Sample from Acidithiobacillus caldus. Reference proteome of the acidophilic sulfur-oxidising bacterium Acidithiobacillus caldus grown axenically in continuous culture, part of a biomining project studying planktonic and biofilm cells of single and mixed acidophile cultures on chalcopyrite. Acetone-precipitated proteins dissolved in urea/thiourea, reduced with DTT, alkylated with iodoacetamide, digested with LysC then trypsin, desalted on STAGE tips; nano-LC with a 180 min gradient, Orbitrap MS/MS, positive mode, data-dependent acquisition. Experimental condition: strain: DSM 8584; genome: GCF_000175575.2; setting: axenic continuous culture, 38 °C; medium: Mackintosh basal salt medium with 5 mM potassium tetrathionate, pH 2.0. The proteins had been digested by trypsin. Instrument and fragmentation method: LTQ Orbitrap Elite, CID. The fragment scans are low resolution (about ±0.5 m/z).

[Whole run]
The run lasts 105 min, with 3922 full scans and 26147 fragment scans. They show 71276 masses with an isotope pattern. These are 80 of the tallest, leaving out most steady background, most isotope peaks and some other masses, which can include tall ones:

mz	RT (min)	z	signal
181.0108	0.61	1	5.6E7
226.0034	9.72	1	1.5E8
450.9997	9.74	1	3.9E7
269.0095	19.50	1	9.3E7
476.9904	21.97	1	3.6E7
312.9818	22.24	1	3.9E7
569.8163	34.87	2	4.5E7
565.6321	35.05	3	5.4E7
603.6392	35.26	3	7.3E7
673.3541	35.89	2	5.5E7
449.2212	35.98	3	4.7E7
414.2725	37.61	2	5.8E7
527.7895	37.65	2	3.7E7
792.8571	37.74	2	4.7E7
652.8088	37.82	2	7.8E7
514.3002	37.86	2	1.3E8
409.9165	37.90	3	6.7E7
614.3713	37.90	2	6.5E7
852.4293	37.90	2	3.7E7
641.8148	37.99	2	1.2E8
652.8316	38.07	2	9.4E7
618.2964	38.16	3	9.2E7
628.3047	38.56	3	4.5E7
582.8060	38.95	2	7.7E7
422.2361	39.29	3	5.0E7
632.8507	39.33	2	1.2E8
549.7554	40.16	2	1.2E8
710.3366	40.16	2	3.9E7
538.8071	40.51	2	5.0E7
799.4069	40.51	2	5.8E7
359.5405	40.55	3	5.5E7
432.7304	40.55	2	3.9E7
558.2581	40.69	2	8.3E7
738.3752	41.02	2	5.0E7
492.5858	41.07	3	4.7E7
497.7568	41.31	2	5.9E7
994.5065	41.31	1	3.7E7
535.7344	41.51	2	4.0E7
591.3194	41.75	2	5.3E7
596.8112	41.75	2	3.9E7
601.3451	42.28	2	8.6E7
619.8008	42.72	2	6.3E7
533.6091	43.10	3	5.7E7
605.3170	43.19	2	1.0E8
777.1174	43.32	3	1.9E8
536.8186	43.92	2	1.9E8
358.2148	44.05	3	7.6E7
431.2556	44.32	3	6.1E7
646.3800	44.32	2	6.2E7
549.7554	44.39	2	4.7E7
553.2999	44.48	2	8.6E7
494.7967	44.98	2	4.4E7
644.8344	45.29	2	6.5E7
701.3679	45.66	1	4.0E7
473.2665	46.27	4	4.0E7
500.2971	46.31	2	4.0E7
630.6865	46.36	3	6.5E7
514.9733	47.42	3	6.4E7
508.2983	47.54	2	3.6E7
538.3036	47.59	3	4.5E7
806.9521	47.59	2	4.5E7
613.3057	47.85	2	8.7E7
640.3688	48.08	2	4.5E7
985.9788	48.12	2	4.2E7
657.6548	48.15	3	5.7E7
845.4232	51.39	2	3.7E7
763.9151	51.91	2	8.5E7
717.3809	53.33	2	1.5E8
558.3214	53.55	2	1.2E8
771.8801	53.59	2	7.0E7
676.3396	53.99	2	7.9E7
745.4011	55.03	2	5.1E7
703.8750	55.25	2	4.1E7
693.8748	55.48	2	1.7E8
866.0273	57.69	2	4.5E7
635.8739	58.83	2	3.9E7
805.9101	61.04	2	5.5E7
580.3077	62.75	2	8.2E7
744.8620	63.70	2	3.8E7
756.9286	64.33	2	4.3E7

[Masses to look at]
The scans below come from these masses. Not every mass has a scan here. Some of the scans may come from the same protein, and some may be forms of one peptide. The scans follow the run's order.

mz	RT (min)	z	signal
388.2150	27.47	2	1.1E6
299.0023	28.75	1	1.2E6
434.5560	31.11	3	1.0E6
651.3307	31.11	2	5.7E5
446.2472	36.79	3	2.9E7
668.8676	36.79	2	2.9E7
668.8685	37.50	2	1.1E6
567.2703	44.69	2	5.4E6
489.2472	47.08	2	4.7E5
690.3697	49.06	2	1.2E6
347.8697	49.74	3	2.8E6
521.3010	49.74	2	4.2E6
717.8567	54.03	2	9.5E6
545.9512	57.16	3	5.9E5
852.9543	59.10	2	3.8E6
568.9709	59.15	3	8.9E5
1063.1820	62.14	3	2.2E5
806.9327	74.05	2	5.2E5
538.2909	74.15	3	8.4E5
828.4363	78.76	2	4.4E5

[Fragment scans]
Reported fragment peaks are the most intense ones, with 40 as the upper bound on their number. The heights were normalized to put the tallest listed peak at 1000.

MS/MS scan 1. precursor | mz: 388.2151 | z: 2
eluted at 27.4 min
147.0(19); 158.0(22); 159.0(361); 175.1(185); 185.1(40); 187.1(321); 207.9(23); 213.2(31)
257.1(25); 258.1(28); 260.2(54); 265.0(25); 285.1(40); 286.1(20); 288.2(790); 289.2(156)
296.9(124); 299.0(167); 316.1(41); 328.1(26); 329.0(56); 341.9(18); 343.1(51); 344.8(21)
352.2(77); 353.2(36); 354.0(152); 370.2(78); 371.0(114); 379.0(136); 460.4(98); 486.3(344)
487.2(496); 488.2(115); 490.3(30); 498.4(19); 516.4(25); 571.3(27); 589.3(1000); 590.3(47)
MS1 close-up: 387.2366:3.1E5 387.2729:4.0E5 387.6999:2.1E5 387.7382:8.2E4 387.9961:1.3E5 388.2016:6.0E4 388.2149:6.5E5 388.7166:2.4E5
Explained peaks: y1 = 147.0; y2 = 260.2; y4 = 460.4; y5 = 589.3; y6^2+ = 344.8; b2 = 187.1; b3 = 316.1; b5 = 516.4; y5-18 = 571.3; a2 = 159.0; a3 = 288.2; prec-18^2+ = 379.0; y5 13C = 590.3
Candidates, best first:
  SVEAELK (0.75)

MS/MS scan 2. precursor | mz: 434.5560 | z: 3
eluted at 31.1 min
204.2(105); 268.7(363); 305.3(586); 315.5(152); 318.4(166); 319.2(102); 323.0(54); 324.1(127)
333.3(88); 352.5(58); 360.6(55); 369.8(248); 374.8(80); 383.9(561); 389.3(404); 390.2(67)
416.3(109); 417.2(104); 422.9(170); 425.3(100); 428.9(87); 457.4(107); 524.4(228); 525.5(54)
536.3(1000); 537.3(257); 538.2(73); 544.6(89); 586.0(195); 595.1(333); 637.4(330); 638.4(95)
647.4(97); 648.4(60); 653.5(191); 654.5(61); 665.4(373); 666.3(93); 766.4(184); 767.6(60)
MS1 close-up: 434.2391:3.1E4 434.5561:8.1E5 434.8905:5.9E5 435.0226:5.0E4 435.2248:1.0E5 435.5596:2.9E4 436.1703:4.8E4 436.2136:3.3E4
Explained peaks: y2 = 204.2; y4 = 389.3; y5 = 536.3; y5^2+ = 268.7; y6 = 665.4; y6^2+ = 333.3; y10^2+ = 544.6; y11^2+ = 595.1; b6 = 637.4; b7 = 766.4; b7^2+ = 383.9; b8^2+ = 457.4; y6-18 = 647.4; y11-18^2+ = 586.0; prec-18^3+ = 428.9; y4 13C = 390.2; y5 13C = 537.3; b6 13C = 638.4; y6 13C = 666.3; b7 13C = 767.6
Candidates, best first:
  ITHEGVEFANGK (0.99)

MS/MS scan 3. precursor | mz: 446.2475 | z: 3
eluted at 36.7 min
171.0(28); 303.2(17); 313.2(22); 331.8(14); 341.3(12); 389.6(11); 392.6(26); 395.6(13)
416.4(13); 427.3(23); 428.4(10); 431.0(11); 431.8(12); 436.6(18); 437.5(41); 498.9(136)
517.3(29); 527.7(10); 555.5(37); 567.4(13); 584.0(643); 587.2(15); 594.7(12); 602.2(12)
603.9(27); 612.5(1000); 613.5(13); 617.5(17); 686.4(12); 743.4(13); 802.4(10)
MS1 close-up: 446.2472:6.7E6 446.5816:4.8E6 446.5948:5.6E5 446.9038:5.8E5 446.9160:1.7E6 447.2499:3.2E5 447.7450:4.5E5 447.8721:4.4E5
Explained peaks: y10^2+ = 498.9; y11^2+ = 555.5; y12^2+ = 584.0; y13^2+ = 612.5; b2 = 171.0; b6-18 = 517.3; a4 = 313.2
Candidates, best first:
  LGGIGHAEGEIVGK (0.99)

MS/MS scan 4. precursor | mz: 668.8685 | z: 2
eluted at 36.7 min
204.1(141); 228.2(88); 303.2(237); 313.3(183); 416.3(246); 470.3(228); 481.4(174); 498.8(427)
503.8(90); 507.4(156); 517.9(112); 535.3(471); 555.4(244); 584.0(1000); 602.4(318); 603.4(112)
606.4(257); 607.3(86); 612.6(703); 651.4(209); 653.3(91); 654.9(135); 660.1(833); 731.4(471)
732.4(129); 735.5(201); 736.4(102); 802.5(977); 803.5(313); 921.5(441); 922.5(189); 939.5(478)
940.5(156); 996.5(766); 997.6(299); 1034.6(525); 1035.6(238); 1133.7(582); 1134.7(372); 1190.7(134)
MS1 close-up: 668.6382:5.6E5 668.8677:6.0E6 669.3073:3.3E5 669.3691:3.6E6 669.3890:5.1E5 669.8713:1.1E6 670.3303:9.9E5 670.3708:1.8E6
Same neutral mass as scan 3, at another charge and at about the same time. The peaks in common include scan 3's y10^2+, y11^2+, y12^2+ and y13^2+.
Explained peaks: y2 = 204.1; y3 = 303.2; y4 = 416.3; y6 = 602.4; y7 = 731.4; y8 = 802.5; y9 = 939.5; y9^2+ = 470.3; y10 = 996.5; y10^2+ = 498.8; y11^2+ = 555.4; y12^2+ = 584.0; y13^2+ = 612.6; b3 = 228.2; b6 = 535.3; b7 = 606.4; b8 = 735.5; b10 = 921.5; b11 = 1034.6; b11^2+ = 517.9; b12 = 1133.7; b13 = 1190.7; a4 = 313.3; a6 = 507.4; prec-18^2+ = 660.1; y6 13C = 603.4; b7 13C = 607.3; y7 13C = 732.4; b8 13C = 736.4; y8 13C = 803.5; y9 13C = 940.5; y10 13C = 997.6; b11 13C = 1035.6; b12 13C = 1134.7
Candidates, best first:
  LGGIGHAEGEIVGK (0.99)

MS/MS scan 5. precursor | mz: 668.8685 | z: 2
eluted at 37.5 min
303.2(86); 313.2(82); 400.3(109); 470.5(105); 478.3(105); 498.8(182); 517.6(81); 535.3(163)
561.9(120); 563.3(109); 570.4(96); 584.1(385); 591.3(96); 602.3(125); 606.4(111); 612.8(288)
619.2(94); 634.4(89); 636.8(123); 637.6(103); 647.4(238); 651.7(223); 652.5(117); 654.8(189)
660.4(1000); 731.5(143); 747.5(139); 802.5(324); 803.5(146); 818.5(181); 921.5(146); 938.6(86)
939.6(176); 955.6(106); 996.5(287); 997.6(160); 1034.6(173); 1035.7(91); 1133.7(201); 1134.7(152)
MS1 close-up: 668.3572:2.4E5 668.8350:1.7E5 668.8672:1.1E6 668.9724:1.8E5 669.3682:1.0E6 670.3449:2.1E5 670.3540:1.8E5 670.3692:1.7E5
Same precursor as scan 4. The peaks in common include scan 4's y6, y7, y8, y9, y9^2+, y10, y10^2+ and y12^2+.
Explained peaks: y3 = 303.2; y6 = 602.3; y7 = 731.5; y8 = 802.5; y9 = 939.6; y9^2+ = 470.5; y10 = 996.5; y10^2+ = 498.8; y12^2+ = 584.1; b6 = 535.3; b7 = 606.4; b10 = 921.5; b11 = 1034.6; b12 = 1133.7; a4 = 313.2; y8 13C = 803.5; y10 13C = 997.6; b11 13C = 1035.7; b12 13C = 1134.7
Candidates, best first:
  LGGIGHAEGEIVGK (0.99)

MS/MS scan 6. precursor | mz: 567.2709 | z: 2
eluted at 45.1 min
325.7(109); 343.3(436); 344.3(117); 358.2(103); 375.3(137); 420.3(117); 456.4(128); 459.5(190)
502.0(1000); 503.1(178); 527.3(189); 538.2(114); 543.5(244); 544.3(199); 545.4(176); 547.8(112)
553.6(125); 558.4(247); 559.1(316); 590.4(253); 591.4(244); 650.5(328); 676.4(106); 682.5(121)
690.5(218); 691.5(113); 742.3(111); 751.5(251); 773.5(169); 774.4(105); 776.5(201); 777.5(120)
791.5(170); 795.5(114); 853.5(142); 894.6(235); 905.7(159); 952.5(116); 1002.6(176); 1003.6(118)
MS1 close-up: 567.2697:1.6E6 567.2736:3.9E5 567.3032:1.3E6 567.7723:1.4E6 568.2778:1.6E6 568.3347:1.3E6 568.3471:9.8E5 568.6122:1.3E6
Explained peaks: y4 = 420.3; y6 = 590.4; y7 = 776.5; y9 = 1002.6; y9^2+ = 502.0; b3 = 358.2; b4 = 544.3; prec-18^2+ = 558.4; prec-17^2+ = 559.1; y7 13C = 777.5; y9 13C = 1003.6
Candidates, best first:
  MPEWGLDASK (0.90)

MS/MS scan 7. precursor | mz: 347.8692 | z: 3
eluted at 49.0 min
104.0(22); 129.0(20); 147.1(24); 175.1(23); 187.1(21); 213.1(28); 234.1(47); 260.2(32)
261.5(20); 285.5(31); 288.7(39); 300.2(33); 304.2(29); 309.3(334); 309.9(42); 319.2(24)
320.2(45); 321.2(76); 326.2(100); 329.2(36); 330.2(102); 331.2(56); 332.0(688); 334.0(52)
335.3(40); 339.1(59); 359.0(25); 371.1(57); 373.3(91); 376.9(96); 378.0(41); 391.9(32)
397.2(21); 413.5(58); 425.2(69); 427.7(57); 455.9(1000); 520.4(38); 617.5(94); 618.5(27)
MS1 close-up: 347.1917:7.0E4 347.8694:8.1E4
Explained peaks: y1 = 147.1; y2 = 260.2; y3 = 373.3; y4 = 520.4; y5 = 617.5; y5^2+ = 309.3; y8^2+ = 455.9; b3 = 326.2; b4 = 425.2; b4^2+ = 213.1; b6^2+ = 335.3; b7^2+ = 391.9; y5 13C = 618.5
Candidates, best first:
  MGHVPFLLK (0.99)

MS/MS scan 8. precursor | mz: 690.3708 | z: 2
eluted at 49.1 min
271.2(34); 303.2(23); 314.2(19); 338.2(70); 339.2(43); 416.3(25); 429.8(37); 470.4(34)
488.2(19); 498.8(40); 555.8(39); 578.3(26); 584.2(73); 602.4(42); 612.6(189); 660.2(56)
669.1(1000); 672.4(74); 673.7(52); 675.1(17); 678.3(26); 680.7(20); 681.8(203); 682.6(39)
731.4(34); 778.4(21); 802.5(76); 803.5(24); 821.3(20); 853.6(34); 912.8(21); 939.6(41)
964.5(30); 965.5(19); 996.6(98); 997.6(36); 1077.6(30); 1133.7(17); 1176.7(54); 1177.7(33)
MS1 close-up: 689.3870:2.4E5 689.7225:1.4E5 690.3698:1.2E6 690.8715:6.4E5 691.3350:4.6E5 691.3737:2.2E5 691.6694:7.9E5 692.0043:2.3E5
Against scan 4, this peptide measures about 43.00 Da heavier. The peaks in common include scan 4's y6, y7, y8, y9, y9^2+, y10, y10^2+ and y13^2+. Moved by the same mass: that scan's b3 to 271.2, b6 to 578.3, b8 to 778.4, b10 to 964.5, b11 to 1077.6.
Explained peaks: y3 = 303.2; y4 = 416.3; y6 = 602.4; y7 = 731.4; y8 = 802.5; y9 = 939.6; y9^2+ = 470.4; y10 = 996.6; y10^2+ = 498.8; y13^2+ = 612.6; b3 = 271.2; b6 = 578.3; b8 = 778.4; b10 = 964.5; b11 = 1077.6; b12 = 1176.7; y8 13C = 803.5; b10 13C = 965.5; y10 13C = 997.6; b12 13C = 1177.7
Candidates, best first:
  [Carbamyl]-LGGIGHAEGEIVGK (0.85)

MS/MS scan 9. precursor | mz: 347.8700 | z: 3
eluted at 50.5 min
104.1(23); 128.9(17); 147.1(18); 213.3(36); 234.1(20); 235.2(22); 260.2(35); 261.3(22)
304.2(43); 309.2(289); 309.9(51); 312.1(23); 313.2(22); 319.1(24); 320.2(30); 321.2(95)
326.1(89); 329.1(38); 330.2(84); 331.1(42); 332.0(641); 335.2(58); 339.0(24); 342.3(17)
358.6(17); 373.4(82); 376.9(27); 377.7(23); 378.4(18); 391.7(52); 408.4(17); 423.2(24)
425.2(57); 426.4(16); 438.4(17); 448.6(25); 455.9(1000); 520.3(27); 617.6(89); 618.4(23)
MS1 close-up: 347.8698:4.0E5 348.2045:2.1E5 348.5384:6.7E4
The same precursor as scan 7, but 2 min later. Recurring here: that scan's b7^2+, y1, y2, y3, y4, y5, y5^2+ and y8^2+.
Explained peaks: y1 = 147.1; y2 = 260.2; y3 = 373.4; y4 = 520.3; y5 = 617.6; y5^2+ = 309.2; y8^2+ = 455.9; b3 = 326.1; b4 = 425.2; b4^2+ = 213.3; b6^2+ = 335.2; b7^2+ = 391.7; b4 13C = 426.4; y5 13C = 618.4
Candidates, best first:
  MGHVPFLLK (0.99)

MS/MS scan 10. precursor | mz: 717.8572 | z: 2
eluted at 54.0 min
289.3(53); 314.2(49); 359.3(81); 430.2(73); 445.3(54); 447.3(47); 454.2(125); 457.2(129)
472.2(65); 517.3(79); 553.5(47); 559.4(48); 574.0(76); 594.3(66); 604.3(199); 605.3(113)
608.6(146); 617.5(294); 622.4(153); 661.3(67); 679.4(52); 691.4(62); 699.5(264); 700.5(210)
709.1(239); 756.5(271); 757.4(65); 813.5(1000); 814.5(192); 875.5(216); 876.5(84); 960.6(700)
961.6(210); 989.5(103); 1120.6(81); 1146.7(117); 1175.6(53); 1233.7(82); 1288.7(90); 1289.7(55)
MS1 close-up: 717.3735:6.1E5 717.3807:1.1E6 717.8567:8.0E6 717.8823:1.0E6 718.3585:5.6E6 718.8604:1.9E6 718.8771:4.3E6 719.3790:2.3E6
Explained peaks: y3 = 359.3; y6 = 699.5; y7 = 756.5; y8 = 813.5; y9 = 960.6; y10 = 1146.7; y10^2+ = 574.0; y11 = 1233.7; y11^2+ = 617.5; b3 = 289.3; b5 = 622.4; b6 = 679.4; b11 = 1175.6; b12 = 1288.7; b4-18 = 457.2; b5-18 = 604.3; b6-18 = 661.3; a4 = 447.3; a5 = 594.3; prec-18^2+ = 709.1; y7 13C = 757.4; y8 13C = 814.5; y9 13C = 961.6; b12 13C = 1289.7
Candidates, best first:
  SNSWFGGPDQVLK (0.99)

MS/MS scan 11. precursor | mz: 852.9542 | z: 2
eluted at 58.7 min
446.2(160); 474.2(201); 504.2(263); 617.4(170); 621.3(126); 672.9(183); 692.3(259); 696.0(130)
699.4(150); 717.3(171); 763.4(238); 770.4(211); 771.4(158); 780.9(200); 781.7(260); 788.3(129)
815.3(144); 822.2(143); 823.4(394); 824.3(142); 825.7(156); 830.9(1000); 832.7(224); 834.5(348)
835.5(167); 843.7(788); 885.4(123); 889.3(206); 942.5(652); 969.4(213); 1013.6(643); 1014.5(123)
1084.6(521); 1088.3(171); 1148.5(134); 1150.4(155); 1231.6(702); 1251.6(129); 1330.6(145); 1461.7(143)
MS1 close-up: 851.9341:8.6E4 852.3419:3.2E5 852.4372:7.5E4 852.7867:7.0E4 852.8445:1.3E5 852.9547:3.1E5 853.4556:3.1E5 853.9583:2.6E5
Explained peaks: y7 = 699.4; y8 = 770.4; y9 = 885.4; y10 = 942.5; y11 = 1013.6; y12 = 1084.6; y13 = 1231.6; y14 = 1330.6; b4 = 474.2; b5 = 621.3; b6 = 692.3; b7 = 763.4; b12 = 1148.5; b15 = 1461.7; a4 = 446.2; prec-18^2+ = 843.7; y11 13C = 1014.5
Candidates, best first:
  YPNVFAAGDAAAITVPK (0.99)

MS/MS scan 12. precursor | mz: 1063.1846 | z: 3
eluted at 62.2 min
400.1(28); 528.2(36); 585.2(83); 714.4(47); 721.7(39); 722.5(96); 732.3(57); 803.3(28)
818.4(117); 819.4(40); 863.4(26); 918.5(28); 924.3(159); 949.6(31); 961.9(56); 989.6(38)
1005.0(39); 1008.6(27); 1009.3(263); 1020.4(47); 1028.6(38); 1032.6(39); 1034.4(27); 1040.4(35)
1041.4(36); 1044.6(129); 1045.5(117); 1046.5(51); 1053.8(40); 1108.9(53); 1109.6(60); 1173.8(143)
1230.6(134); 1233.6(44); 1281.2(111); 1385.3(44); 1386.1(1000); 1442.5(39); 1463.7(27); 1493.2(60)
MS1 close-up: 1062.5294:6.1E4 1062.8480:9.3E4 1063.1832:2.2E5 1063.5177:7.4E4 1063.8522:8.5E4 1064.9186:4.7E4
Explained peaks: no ion series assigned
Candidates, best first: none found

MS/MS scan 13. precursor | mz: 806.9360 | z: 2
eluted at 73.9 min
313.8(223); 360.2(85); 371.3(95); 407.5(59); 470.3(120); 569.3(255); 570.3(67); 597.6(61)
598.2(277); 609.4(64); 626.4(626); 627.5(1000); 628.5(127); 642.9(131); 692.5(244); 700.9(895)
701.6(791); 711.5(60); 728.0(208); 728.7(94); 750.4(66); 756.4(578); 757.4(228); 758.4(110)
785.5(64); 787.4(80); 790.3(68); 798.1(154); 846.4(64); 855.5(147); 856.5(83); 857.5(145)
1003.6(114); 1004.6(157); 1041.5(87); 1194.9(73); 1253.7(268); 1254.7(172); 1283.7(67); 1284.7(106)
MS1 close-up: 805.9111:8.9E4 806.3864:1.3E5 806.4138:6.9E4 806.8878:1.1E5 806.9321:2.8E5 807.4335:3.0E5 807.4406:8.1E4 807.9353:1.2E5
Explained peaks: y3 = 407.5; y6 = 756.4; y7 = 855.5; y8 = 1041.5; y10 = 1253.7; y10^2+ = 627.5; y11^2+ = 700.9; y12^2+ = 750.4; b3 = 360.2; b6 = 758.4; b7 = 857.5; prec-18^2+ = 798.1; y6 13C = 757.4; y7 13C = 856.5; y10 13C = 1254.7
Candidates, best first:
  LVFPDWVPHDFLK (0.99)

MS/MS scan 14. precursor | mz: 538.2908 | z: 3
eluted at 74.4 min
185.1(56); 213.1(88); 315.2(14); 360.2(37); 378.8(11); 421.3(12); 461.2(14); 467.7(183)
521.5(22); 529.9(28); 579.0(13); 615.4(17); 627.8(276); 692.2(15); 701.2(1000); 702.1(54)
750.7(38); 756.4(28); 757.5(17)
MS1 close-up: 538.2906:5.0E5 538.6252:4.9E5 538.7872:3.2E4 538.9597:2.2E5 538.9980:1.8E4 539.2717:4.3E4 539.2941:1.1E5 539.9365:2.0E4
Same neutral mass as scan 13, in a different charge state and at about the same time. The peaks in common include scan 13's b3, y6, y10^2+, y11^2+ and y12^2+.
Explained peaks: y6 = 756.4; y8^2+ = 521.5; y10^2+ = 627.8; y11^2+ = 701.2; y11^3+ = 467.7; y12^2+ = 750.7; b2 = 213.1; b3 = 360.2; a2 = 185.1; y6 13C = 757.5
Candidates, best first:
  LVFPDWVPHDFLK (0.99)

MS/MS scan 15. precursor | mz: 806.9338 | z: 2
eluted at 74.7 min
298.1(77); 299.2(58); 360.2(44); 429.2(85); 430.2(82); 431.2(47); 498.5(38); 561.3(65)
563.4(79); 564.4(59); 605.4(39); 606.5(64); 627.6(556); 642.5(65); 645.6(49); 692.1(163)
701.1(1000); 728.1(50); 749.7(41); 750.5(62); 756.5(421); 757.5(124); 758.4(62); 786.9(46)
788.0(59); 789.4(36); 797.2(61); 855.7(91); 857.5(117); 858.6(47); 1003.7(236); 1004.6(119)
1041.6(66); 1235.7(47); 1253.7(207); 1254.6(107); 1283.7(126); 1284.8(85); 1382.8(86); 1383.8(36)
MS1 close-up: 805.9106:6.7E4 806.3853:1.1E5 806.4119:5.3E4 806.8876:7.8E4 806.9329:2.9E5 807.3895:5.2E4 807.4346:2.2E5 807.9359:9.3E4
The same neutral mass as scan 14, at another charge and at about the same time. Recurring here: scan 14's b3, y6, y10^2+, y11^2+ and y12^2+.
Explained peaks: y6 = 756.5; y8 = 1041.6; y10 = 1253.7; y10^2+ = 627.6; y11^2+ = 701.1; y12^2+ = 750.5; b3 = 360.2; b6 = 758.4; b7 = 857.5; y5-17 = 642.5; y10-18 = 1235.7; y11-18 = 1382.8; y11-18^2+ = 692.1; y6 13C = 757.5; b7 13C = 858.6; y10 13C = 1254.6
Candidates, best first:
  LVFPDWVPHDFLK (0.99)

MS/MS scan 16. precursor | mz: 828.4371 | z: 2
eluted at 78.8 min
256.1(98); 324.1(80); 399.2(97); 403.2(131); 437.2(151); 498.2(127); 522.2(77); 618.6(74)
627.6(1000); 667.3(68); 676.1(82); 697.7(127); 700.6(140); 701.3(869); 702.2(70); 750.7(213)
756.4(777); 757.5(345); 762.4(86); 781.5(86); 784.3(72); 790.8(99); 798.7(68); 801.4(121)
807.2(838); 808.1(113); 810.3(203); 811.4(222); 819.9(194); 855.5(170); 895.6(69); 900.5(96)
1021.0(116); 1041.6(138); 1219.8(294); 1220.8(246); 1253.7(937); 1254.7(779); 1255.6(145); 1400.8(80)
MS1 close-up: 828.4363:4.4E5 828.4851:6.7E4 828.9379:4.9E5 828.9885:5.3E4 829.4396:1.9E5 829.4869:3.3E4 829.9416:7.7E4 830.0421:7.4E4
Against scan 13, this peptide measures about 43.00 Da heavier. The peaks in common include scan 13's y6, y7, y8, y10, y10^2+, y11^2+ and y12^2+. Moved by the same mass: that scan's b3 to 403.2, b6 to 801.4, b7 to 900.5.
Explained peaks: y4 = 522.2; y6 = 756.4; y7 = 855.5; y8 = 1041.6; y10 = 1253.7; y10^2+ = 627.6; y11 = 1400.8; y11^2+ = 701.3; y12^2+ = 750.7; b2 = 256.1; b3 = 403.2; b6 = 801.4; b7 = 900.5; y10-18^2+ = 618.6; b6-17 = 784.3; y6 13C = 757.5; y10 13C = 1254.7
Candidates, best first:
  [Carbamyl]-LVFPDWVPHDFLK (0.85)

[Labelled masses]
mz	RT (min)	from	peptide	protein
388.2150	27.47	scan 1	SVEAELK (uncertain)	Pyridine nucleotide-disulfide oxidoreductase (A0A1E7YP95), if the peptide is right
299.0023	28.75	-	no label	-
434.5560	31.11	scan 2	ITHEGVEFANGK	Pyridine nucleotide-disulfide oxidoreductase (A0A1E7YP95)
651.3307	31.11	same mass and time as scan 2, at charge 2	ITHEGVEFANGK	Pyridine nucleotide-disulfide oxidoreductase (A0A1E7YP95)
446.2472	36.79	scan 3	LGGIGHAEGEIVGK	Pyridine nucleotide-disulfide oxidoreductase (A0A1E7YP95)
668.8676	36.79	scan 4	LGGIGHAEGEIVGK	Pyridine nucleotide-disulfide oxidoreductase (A0A1E7YP95)
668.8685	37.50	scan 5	LGGIGHAEGEIVGK	Pyridine nucleotide-disulfide oxidoreductase (A0A1E7YP95)
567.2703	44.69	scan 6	MPEWGLDASK	Pyridine nucleotide-disulfide oxidoreductase (A0A1E7YP95)
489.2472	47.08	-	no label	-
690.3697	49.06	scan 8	[Carbamyl]-LGGIGHAEGEIVGK	Pyridine nucleotide-disulfide oxidoreductase (A0A1E7YP95)
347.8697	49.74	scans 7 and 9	MGHVPFLLK	Pyridine nucleotide-disulfide oxidoreductase (A0A1E7YP95)
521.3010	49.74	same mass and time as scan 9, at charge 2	MGHVPFLLK	Pyridine nucleotide-disulfide oxidoreductase (A0A1E7YP95)
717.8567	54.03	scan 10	SNSWFGGPDQVLK	Pyridine nucleotide-disulfide oxidoreductase (A0A1E7YP95)
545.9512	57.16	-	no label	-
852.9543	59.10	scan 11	YPNVFAAGDAAAITVPK	Pyridine nucleotide-disulfide oxidoreductase (A0A1E7YP95)
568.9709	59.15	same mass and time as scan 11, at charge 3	YPNVFAAGDAAAITVPK	Pyridine nucleotide-disulfide oxidoreductase (A0A1E7YP95)
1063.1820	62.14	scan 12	no label	-
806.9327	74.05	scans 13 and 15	LVFPDWVPHDFLK	Pyridine nucleotide-disulfide oxidoreductase (A0A1E7YP95)
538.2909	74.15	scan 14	LVFPDWVPHDFLK	Pyridine nucleotide-disulfide oxidoreductase (A0A1E7YP95)
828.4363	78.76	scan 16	[Carbamyl]-LVFPDWVPHDFLK	Pyridine nucleotide-disulfide oxidoreductase (A0A1E7YP95)

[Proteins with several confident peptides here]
- Scans 2, 3, 4, 5, 6, 7, 8, 9, 10, 11, 13, 14, 15 and 16: 7 peptides of Pyridine nucleotide-disulfide oxidoreductase (BAE27_04935, A0A1E7YP95). These scans cover residues 256-267, 275-287, 309-339, 377-398 and 412-421 of its 430 residues. Scan 1 may belong here too.